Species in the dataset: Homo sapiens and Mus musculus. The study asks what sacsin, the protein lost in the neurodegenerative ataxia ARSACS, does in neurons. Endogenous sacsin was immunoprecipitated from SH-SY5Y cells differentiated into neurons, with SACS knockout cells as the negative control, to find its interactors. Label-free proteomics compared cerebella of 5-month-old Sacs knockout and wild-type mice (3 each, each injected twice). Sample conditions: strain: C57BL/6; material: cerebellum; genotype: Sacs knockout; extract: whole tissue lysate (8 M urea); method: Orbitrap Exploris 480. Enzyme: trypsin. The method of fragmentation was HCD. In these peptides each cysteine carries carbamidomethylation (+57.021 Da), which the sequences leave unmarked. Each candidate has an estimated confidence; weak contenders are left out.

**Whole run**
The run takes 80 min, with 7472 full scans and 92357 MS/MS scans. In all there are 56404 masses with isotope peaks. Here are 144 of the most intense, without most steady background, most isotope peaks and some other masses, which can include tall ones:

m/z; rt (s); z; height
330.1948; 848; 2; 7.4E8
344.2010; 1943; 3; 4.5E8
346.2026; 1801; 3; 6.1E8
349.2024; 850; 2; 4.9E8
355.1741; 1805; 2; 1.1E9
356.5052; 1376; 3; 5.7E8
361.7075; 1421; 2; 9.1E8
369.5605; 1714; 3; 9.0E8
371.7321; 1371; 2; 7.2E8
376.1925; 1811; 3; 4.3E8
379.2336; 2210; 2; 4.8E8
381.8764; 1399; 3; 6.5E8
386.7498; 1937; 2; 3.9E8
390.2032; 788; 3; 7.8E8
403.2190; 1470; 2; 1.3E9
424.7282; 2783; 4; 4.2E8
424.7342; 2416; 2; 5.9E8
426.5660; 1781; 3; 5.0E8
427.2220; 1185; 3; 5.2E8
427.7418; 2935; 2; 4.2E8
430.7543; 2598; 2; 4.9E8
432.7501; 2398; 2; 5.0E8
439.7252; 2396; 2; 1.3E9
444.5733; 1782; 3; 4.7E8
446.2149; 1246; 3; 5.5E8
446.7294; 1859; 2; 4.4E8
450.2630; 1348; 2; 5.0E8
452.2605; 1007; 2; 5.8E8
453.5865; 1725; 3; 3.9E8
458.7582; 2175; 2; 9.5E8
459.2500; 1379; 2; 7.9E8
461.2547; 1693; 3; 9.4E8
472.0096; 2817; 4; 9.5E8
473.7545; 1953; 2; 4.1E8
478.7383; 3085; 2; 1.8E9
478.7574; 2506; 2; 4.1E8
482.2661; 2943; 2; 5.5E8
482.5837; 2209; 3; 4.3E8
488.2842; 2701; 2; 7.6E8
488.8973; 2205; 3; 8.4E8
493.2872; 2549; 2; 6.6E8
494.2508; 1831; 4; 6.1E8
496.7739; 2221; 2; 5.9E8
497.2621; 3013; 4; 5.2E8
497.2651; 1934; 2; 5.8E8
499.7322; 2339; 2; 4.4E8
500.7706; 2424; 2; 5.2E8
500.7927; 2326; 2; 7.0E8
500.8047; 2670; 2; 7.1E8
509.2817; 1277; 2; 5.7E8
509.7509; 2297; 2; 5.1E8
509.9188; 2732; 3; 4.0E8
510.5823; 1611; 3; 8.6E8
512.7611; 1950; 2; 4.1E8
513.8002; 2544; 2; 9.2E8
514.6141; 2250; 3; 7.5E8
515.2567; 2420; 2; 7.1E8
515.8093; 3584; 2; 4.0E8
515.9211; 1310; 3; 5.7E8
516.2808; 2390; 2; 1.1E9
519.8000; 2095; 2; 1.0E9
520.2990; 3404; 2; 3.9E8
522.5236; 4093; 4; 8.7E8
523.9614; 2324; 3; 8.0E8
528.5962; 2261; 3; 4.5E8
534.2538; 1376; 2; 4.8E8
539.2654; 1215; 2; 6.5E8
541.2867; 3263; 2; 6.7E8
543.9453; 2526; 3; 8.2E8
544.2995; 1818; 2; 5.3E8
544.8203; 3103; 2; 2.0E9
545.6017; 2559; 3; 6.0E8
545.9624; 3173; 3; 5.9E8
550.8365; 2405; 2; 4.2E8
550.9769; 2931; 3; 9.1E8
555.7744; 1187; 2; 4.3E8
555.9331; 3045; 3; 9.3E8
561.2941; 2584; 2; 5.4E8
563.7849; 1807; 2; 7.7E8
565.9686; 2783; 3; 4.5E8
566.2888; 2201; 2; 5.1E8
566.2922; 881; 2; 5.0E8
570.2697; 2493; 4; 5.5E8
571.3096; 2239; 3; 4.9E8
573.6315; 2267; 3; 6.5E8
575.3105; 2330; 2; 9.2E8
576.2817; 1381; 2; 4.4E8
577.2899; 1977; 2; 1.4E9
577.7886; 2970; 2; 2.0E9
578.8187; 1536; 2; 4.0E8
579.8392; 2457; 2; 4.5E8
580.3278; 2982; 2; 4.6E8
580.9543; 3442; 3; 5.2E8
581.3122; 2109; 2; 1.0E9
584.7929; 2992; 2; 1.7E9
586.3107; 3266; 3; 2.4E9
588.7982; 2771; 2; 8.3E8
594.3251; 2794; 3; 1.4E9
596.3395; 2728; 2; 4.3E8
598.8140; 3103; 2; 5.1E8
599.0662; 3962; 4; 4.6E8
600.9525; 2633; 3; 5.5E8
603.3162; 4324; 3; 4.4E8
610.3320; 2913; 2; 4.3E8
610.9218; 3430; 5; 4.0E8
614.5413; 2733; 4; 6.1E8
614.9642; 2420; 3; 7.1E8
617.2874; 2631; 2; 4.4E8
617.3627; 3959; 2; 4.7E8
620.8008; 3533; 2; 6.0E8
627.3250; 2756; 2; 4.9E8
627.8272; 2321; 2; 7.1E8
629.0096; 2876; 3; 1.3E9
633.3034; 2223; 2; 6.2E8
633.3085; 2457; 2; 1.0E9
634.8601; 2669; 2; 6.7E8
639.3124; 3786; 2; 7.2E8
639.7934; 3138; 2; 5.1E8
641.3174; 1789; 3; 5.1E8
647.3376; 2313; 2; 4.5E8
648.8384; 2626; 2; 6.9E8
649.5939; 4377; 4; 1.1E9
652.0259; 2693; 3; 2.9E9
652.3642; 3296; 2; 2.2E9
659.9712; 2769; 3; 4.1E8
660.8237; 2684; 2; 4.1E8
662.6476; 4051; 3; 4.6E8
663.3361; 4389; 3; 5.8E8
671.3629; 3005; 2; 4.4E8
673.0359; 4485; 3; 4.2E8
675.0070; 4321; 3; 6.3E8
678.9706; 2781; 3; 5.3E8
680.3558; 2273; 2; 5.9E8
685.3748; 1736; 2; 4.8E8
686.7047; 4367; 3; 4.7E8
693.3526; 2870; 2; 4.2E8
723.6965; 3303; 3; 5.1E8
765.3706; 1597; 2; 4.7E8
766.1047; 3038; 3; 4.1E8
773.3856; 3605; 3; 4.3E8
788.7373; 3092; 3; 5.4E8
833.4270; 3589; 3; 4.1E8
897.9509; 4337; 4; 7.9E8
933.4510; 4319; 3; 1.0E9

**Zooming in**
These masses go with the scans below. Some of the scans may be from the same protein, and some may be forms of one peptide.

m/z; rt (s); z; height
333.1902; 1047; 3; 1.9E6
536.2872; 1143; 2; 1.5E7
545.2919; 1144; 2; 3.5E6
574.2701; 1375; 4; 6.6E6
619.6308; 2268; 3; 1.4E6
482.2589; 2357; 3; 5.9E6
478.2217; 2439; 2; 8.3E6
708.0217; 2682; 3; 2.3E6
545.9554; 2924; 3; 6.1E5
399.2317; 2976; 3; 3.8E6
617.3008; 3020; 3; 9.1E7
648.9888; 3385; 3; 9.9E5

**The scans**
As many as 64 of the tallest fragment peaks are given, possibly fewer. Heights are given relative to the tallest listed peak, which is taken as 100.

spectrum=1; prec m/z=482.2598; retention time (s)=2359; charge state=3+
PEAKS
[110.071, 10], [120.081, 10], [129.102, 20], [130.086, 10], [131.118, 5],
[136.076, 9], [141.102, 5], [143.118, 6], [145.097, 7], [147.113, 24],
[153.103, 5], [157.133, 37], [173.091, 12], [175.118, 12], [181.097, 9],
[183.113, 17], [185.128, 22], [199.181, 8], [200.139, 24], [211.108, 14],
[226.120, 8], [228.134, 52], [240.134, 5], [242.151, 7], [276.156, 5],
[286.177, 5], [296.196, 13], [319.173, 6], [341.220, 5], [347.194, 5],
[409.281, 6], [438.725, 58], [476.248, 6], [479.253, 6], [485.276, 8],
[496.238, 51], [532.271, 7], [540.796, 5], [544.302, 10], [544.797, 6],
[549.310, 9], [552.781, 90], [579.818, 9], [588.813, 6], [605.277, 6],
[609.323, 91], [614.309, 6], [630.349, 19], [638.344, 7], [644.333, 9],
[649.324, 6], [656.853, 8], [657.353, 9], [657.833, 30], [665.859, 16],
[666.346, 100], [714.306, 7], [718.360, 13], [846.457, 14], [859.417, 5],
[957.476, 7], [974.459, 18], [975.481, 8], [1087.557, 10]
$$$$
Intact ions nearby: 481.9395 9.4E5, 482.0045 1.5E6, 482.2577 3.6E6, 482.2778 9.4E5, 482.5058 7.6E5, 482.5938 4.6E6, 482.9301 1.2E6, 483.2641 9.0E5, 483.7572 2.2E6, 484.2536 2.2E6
Matched peaks: y1 at 175.12, y3 at 319.17, y7^2 at 438.73, y8^2 at 496.24, y9^2 at 552.78, y10^2 at 609.32, y11^2 at 666.35, b2 at 228.13, b3 at 341.22, y7-NH3 at 859.42, y11-NH3^2 at 657.83, b2-NH3 at 211.11, a2 at 200.14
What it could be:
1. INIIDNTWRGSR (0.99)
Protein: Metaxin (Mtx3, D3YTP3)
Probable co-eluting peptide: LATALQKLEEAEK (3+, m/z 481.94): y1 at 147.11, b2 at 185.13, y2 at 276.16, b3 at 286.18, y3 at 347.19, y5 at 605.28, y6 at 718.36, y7 at 846.46

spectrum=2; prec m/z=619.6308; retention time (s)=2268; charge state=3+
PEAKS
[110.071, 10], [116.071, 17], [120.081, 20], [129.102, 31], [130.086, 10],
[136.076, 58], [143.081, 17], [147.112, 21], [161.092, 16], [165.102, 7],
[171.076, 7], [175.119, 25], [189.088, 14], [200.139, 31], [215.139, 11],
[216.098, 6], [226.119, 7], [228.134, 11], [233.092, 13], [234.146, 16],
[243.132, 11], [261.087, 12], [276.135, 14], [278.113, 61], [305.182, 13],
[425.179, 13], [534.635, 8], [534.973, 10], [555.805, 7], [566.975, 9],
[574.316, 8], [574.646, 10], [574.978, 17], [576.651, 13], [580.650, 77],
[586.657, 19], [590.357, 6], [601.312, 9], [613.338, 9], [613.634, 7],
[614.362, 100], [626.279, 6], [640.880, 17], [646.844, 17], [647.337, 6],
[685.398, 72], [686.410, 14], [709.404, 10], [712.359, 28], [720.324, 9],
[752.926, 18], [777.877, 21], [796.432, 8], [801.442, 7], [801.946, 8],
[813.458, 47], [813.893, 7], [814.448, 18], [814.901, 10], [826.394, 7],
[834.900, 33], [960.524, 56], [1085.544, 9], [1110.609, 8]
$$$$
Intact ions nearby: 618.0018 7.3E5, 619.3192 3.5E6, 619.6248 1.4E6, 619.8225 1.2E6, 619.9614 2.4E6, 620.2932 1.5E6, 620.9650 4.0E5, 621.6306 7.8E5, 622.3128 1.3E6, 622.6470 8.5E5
Matched peaks: y1 at 147.11, y2 at 234.15, y3 at 305.18, y11^2 at 646.84, y12^2 at 712.36, y13^2 at 777.88, y14^2 at 834.90, b2 at 189.09, b12^2 at 720.32, y1-H2O at 129.10, y1-NH3 at 130.09, y7-NH3 at 826.39, b2-H2O at 171.08, a2 at 161.09, precursor-H2O^3 at 613.63, imm H at 110.07, imm F at 120.08, imm Y at 136.08
What it could be:
1. STNMMGHRVDYFIASK (0.99)
Protein: Translocation protein SEC62 (Sec62, Q8BU14)
Probable co-eluting peptide: YNFQAPAVTAR (2+, m/z 619.32): y1 at 175.12, b2 at 278.11, b3 at 425.18, y6 at 614.36, y7 at 685.40, y8 at 813.46, y9 at 960.52

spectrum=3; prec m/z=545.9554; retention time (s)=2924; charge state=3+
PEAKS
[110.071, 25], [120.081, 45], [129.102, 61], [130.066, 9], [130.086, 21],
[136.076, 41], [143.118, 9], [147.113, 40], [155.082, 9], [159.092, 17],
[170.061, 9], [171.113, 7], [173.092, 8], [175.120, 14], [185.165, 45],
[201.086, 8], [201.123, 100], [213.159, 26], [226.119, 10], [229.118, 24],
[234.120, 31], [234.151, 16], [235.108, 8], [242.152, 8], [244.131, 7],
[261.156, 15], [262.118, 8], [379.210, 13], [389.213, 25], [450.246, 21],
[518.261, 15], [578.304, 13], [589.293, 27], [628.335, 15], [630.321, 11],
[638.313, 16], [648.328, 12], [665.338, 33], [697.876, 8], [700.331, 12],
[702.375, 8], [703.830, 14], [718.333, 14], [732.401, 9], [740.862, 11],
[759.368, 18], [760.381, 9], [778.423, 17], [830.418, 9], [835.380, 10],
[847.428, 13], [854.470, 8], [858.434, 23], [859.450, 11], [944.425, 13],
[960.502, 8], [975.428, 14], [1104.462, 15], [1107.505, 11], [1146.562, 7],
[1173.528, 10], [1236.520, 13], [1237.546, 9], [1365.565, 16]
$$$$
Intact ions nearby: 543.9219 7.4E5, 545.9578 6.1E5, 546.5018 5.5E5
Matched peaks: y1 at 175.12, y3 at 379.21, y4 at 450.25, y5 at 578.30, y6 at 665.34, y7 at 778.42, b5 at 628.34, b6 at 759.37, b7 at 858.43, imm F at 120.08
What it could be:
1. KLEQEMVLSQAFGR (0.99)
Protein: Diacylglycerol lipase-alpha (Dagla, Q6WQJ1)

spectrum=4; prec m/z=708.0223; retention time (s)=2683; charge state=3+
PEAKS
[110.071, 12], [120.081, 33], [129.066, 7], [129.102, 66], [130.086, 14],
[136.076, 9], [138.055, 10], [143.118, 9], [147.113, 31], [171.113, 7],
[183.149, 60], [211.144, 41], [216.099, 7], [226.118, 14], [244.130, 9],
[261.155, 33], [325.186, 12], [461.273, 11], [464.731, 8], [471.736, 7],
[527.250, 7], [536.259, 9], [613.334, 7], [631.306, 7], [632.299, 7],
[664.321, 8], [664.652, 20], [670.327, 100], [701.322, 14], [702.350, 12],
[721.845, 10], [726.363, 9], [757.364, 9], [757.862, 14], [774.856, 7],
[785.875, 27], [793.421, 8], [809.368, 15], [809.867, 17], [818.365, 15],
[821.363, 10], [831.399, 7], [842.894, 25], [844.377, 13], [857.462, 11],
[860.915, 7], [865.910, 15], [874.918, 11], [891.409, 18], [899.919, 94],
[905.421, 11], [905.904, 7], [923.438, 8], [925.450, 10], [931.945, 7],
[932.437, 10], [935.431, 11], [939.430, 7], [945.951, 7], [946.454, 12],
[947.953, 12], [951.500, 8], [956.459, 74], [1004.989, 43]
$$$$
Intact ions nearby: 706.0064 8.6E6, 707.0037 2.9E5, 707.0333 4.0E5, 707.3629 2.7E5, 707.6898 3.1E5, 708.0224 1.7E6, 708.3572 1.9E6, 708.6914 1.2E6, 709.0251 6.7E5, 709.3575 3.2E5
Matched peaks: y1 at 147.11, y2 at 261.16, y4 at 461.27, y7 at 793.42, y12^2 at 721.85, y13^2 at 757.36, y14^2 at 785.88, y15^2 at 842.89, y16^2 at 899.92, y17^2 at 956.46, y18^2 at 1004.99, y18^3 at 670.33, b2 at 211.14, b14^2 at 757.86, b15^2 at 831.40, b16^2 at 874.92, y1-H2O at 129.10, y1-NH3 at 130.09, y2-NH3 at 244.13, y16-NH3^2 at 891.41, y17-NH3^2 at 947.95, b16-H2O^2 at 865.91, a2 at 183.15, precursor-NH3^3 at 702.35, internal GA at 129.07, internal PLN at 325.19, imm F at 120.08
What it could be:
1. IPLNNGAGCRFEGQFSINK (0.99)
Protein: Endoplasmic reticulum-Golgi intermediate compartment protein 1 (Ergic1, Q9DC16)

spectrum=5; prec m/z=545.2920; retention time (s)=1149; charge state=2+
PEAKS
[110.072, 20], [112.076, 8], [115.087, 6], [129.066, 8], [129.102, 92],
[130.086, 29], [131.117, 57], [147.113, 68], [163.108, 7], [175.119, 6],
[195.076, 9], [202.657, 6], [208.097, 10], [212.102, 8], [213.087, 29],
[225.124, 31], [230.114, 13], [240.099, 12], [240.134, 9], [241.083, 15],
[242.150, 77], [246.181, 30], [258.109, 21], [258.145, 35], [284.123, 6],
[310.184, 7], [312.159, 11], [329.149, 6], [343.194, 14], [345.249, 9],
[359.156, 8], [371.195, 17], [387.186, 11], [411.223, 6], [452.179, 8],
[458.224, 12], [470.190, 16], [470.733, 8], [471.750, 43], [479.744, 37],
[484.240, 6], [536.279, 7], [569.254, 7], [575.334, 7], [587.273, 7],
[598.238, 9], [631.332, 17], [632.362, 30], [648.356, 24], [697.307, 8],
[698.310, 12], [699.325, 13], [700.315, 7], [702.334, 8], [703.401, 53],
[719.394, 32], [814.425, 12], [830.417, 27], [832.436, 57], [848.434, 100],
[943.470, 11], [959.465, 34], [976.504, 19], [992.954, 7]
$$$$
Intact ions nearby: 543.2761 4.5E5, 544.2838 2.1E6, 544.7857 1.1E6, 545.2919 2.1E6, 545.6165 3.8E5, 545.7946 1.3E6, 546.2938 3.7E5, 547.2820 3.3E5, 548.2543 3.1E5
Matched peaks: y1 at 147.11, y2 at 246.18, y5 at 632.36, y6 at 719.39, y7 at 848.43, y8 at 976.50, b2 at 242.15, b3 at 371.20, b4 at 458.22, b5 at 587.27, b8 at 943.47, y1-H2O at 129.10, y1-NH3 at 130.09, y7-H2O at 830.42, y8-NH3 at 959.47, y8-H2O^2 at 479.74, b2-NH3 at 225.12, b5-H2O at 569.25, a3 at 343.19, internal QE-CO at 230.11, internal QE-H2O at 240.10, internal EK-H2O at 240.13, internal QE at 258.11, internal EK at 258.15, internal EEK at 387.19
What it could be:
1. IQESEEKVK (0.99)
Protein: Cilia- and flagella-associated protein HOATZ (HOATZ, Q6PI97, Homo sapiens)

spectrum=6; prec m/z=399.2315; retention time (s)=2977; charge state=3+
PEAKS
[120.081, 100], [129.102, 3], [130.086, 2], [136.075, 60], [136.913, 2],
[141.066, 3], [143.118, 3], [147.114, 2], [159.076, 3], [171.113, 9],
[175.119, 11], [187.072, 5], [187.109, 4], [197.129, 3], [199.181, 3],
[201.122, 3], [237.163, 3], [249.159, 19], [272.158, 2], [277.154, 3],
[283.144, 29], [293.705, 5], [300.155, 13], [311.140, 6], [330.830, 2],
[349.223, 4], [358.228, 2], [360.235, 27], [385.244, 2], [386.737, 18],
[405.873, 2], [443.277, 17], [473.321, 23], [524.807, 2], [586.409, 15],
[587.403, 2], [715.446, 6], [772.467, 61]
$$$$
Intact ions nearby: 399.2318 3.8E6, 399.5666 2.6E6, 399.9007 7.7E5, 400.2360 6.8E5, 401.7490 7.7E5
Matched peaks: y1 at 175.12, y3 at 360.24, y4 at 473.32, y4^2 at 237.16, y5 at 586.41, y5^2 at 293.71, y6 at 715.45, y6^2 at 358.23, y7 at 772.47, y7^2 at 386.74, y8^2 at 443.28, y9^2 at 524.81, b2 at 311.14, y6-H2O^2 at 349.22, a2 at 283.14, internal IG-CO at 143.12, internal GE-CO at 159.08, internal IG at 171.11, internal GE at 187.07, internal YI-CO at 249.16, internal YI at 277.15, internal IGE at 300.16, imm F at 120.08, imm Y at 136.08
What it could be:
1. FYIGEIIGKR (0.99)
Protein: ATP synthase F(0) complex subunit g, mitochondrial (Atp5mg, Q9CPQ8)

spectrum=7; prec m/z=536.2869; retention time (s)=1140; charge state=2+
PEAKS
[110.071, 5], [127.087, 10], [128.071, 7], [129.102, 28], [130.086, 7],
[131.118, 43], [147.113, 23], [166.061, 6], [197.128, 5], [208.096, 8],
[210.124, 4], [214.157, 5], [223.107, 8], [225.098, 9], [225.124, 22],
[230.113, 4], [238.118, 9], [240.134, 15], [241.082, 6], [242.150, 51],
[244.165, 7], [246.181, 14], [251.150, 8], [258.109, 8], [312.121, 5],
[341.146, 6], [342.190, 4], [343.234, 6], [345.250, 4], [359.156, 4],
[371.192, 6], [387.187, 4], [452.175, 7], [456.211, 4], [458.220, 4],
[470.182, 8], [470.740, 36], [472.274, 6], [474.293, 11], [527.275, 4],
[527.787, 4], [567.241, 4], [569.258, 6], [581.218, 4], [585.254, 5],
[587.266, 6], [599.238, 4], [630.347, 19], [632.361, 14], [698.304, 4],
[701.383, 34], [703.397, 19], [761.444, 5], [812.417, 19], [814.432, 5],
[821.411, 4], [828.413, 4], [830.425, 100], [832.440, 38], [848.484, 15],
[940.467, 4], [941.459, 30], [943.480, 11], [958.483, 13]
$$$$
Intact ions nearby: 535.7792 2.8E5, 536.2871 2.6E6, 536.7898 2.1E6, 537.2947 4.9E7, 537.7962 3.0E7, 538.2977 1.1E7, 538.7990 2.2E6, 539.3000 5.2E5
Against scan 5, the neutral mass is about 18.01 Da lighter. The peaks in common include that scan's b2, b3, y1, y2 and y5. Moved by the same mass: scan 5's b5 to 569.26, y6 to 701.38, y7 to 830.43, y8 to 958.48.
Matched peaks: y1 at 147.11, y2 at 246.18, y5 at 632.36, y6 at 701.38, y7 at 830.43, y8 at 958.48, b2 at 242.15, b3 at 371.19, b5 at 569.26, b6 at 698.30, y1-H2O at 129.10, y1-NH3 at 130.09, y6-H2O^2 at 342.19, y7-H2O at 812.42, y8-H2O at 940.47, y8-NH3 at 941.46, y8-H2O^2 at 470.74, b2-NH3 at 225.12, a2 at 214.16, internal QE-CO at 230.11, internal QE at 258.11, internal EEK at 387.19, internal S[Dehydrated]EEK at 456.21
What it could be:
1. IQES[Dehydrated]EEKVK (0.75)
2. IQESEE[Dehydrated]KVK (0.10)
Protein: Cilia- and flagella-associated protein HOATZ (HOATZ, Q6PI97, Homo sapiens)

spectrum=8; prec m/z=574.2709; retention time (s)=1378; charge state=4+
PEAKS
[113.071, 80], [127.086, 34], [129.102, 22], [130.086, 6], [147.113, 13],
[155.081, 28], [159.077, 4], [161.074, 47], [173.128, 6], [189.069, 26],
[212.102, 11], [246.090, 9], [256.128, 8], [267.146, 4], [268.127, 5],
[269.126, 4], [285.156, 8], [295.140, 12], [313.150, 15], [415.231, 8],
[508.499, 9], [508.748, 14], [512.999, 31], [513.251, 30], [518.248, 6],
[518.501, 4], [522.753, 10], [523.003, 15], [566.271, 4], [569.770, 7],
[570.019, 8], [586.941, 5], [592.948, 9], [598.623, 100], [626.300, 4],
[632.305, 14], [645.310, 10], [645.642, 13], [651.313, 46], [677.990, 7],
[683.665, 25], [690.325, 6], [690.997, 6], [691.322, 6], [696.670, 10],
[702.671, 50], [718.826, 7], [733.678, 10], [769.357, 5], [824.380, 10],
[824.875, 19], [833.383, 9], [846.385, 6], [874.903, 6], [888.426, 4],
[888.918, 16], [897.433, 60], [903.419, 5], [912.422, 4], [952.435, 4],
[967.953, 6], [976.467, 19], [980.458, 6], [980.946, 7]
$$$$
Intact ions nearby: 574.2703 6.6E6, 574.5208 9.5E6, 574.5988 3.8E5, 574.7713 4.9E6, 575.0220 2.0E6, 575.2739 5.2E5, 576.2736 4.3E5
Matched peaks: y1 at 147.11, y4 at 415.23, y15^3 at 566.27, y16^2 at 897.43, y16^3 at 598.62, y17^3 at 632.31, y18^2 at 976.47, y18^3 at 651.31, y19^3 at 683.67, y19^4 at 513.00, y20^3 at 702.67, b2 at 189.07, b3 at 246.09, y1-H2O at 129.10, y1-NH3 at 130.09, y16-H2O^2 at 888.43, y16-NH3^2 at 888.92, y18-NH3^2 at 967.95, a2 at 161.07, precursor-H2O^4 at 569.77, precursor-NH3^4 at 570.02, internal GP-CO at 127.09, internal GP at 155.08, internal GT at 159.08, internal PN at 212.10, internal PGT at 256.13, internal GPN at 269.13, internal GPGT at 313.15, y19^4 M+1 at 513.25
What it could be:
1. GMGPGTPAGYGR[Methyl]GREEYEGPNK (0.15)
2. GMGPGTPAGYGRGR[Methyl]EEYEGPNK (0.15)
Protein: Splicing factor, proline- and glutamine-rich (Sfpq, Q8VIJ6), if the peptide is right

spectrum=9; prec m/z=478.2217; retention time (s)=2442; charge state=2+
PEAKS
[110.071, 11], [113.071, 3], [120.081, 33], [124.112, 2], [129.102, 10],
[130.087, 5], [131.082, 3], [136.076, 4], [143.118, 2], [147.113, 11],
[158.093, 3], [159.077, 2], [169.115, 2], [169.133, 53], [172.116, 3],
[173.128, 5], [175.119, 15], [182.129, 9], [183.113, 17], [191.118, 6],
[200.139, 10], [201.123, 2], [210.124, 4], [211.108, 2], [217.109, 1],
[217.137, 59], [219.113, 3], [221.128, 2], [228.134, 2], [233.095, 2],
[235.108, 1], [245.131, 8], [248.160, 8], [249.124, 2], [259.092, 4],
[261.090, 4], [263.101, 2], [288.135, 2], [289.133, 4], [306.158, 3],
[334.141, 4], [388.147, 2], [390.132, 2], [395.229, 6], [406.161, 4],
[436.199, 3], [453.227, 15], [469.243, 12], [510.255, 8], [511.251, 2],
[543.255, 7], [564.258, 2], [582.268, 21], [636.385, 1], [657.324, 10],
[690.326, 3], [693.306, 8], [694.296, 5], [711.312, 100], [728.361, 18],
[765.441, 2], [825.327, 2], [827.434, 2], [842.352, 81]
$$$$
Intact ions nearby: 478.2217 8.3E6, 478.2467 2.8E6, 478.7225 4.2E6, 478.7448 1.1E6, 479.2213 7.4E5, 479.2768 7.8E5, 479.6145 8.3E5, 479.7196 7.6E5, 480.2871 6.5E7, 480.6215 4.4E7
Matched peaks: y1 at 175.12, y2 at 306.16, y3 at 453.23, y4 at 582.27, y5 at 711.31, y6 at 842.35, b2 at 245.13, y1-NH3 at 158.09, y2-NH3 at 289.13, y3-NH3 at 436.20, y4-H2O at 564.26, y5-H2O at 693.31, y6-NH3 at 825.33, a2 at 217.14, internal ME-CO at 233.10, internal EE at 259.09, internal ME at 261.09, internal EEF-H2O at 388.15, internal MEE at 390.13, internal EEF at 406.16, imm F at 120.08
What it could be:
1. IMEEFMR (0.99)
Protein: Outer kinetochore KNL1 complex subunit ZWINT (Zwint, Q9CQU5)
Probable co-eluting peptide: QVAFDFTK (2+, m/z 478.25): y1 at 147.11, b2 at 228.13, y2 at 248.16, y3 at 395.23, y4 at 510.26, y5 at 657.32, y6 at 728.36, y7 at 827.43

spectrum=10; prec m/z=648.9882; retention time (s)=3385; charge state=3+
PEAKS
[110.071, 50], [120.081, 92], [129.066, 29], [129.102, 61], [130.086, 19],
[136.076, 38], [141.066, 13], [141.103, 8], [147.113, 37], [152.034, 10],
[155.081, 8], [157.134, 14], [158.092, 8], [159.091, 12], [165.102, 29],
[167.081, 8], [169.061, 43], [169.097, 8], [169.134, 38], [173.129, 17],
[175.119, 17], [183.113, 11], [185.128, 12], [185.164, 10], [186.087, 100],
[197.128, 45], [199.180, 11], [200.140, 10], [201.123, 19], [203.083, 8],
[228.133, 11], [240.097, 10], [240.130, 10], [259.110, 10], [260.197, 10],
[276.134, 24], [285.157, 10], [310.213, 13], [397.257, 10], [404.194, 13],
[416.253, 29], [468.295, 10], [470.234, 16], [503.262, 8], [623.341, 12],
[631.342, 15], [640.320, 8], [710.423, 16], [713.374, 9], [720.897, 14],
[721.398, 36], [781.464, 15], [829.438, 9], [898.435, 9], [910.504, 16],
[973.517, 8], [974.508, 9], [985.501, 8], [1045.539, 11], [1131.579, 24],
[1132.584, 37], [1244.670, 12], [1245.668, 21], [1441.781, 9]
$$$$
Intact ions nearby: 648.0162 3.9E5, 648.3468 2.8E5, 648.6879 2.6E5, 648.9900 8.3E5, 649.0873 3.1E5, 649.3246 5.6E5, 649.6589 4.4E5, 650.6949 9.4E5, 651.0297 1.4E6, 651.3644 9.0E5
Matched peaks: y1 at 147.11, y2 at 260.20, y3 at 397.26, y4 at 468.30, y6 at 710.42, y7 at 781.46, y8 at 910.50, b2 at 276.13, b3 at 404.19, b4 at 503.26, y1-H2O at 129.10, y1-NH3 at 130.09, b2-NH3 at 259.11, imm H at 110.07, imm F at 120.08
What it could be:
1. FQQVQEQM[Oxidation]EAEIAHLK (0.99)
Protein: Kinectin (Ktn1, Q61595)

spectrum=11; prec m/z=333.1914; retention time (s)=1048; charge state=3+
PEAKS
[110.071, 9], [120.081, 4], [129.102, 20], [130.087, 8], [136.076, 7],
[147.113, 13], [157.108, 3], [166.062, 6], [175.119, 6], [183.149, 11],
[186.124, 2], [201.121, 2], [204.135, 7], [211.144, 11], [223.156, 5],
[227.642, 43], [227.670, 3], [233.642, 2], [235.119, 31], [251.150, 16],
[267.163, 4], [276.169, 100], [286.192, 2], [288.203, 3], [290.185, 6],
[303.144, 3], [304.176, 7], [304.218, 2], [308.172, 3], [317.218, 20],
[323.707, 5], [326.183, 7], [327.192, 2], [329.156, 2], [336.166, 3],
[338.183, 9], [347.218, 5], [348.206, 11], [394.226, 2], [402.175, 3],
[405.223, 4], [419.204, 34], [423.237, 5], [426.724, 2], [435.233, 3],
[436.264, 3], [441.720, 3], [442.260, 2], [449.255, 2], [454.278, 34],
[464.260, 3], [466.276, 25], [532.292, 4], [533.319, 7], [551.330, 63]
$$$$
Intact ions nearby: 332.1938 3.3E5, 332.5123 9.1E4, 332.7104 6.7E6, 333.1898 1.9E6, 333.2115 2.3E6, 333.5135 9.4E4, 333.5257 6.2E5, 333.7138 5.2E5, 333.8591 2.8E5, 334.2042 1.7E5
Matched peaks: y1 at 147.11, y3 at 466.28, y3^2 at 233.64, y4^2 at 290.19, b2 at 304.18, b3 at 419.20, b4 at 532.29, y1-H2O at 129.10, y1-NH3 at 130.09, y3-NH3 at 449.26, b3-NH3 at 402.18, imm F at 120.08, imm Y at 136.08
What it could be:
1. RFDIYRK (0.90)
Protein: Endoplasmic reticulum-Golgi intermediate compartment protein 1 (Ergic1, Q9DC16)

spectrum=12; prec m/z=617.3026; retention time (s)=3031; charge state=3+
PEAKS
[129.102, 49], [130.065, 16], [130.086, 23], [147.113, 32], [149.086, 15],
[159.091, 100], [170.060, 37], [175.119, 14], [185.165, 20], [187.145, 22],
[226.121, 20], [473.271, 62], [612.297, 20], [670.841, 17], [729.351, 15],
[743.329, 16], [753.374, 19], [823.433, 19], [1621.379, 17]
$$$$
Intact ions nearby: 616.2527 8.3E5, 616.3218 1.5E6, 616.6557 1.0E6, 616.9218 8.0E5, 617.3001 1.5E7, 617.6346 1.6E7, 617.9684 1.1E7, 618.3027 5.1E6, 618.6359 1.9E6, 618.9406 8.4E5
Matched peaks: no ion series assigned
What it could be: unassigned

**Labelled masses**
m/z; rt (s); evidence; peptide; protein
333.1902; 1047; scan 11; RFDIYRK; Ergic1
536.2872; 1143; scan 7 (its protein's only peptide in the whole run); IQES[Dehydrated]EEKVK (site uncertain); HOATZ (rests on one peptide)
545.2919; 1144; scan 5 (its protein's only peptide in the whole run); IQESEEKVK; HOATZ (rests on one peptide)
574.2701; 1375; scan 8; GMGPGTPAGYGR[Methyl]GREEYEGPNK (only a guess); Sfpq, if the peptide is right
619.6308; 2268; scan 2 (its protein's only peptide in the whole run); STNMMGHRVDYFIASK; Sec62 (rests on one peptide)
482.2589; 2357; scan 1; INIIDNTWRGSR; Mtx3
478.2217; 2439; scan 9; IMEEFMR; Zwint
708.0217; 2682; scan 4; IPLNNGAGCRFEGQFSINK; Ergic1
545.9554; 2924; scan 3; KLEQEMVLSQAFGR; Dagla
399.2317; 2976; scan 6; FYIGEIIGKR; Atp5mg
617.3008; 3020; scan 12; no label; -
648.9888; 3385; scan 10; FQQVQEQM[Oxidation]EAEIAHLK; Ktn1

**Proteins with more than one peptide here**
- Scans 4 and 11: 2 peptides of Endoplasmic reticulum-Golgi intermediate compartment protein 1 (Ergic1, Q9DC16). These scans cover residues 7-13 and 107-125 of its 290 residues.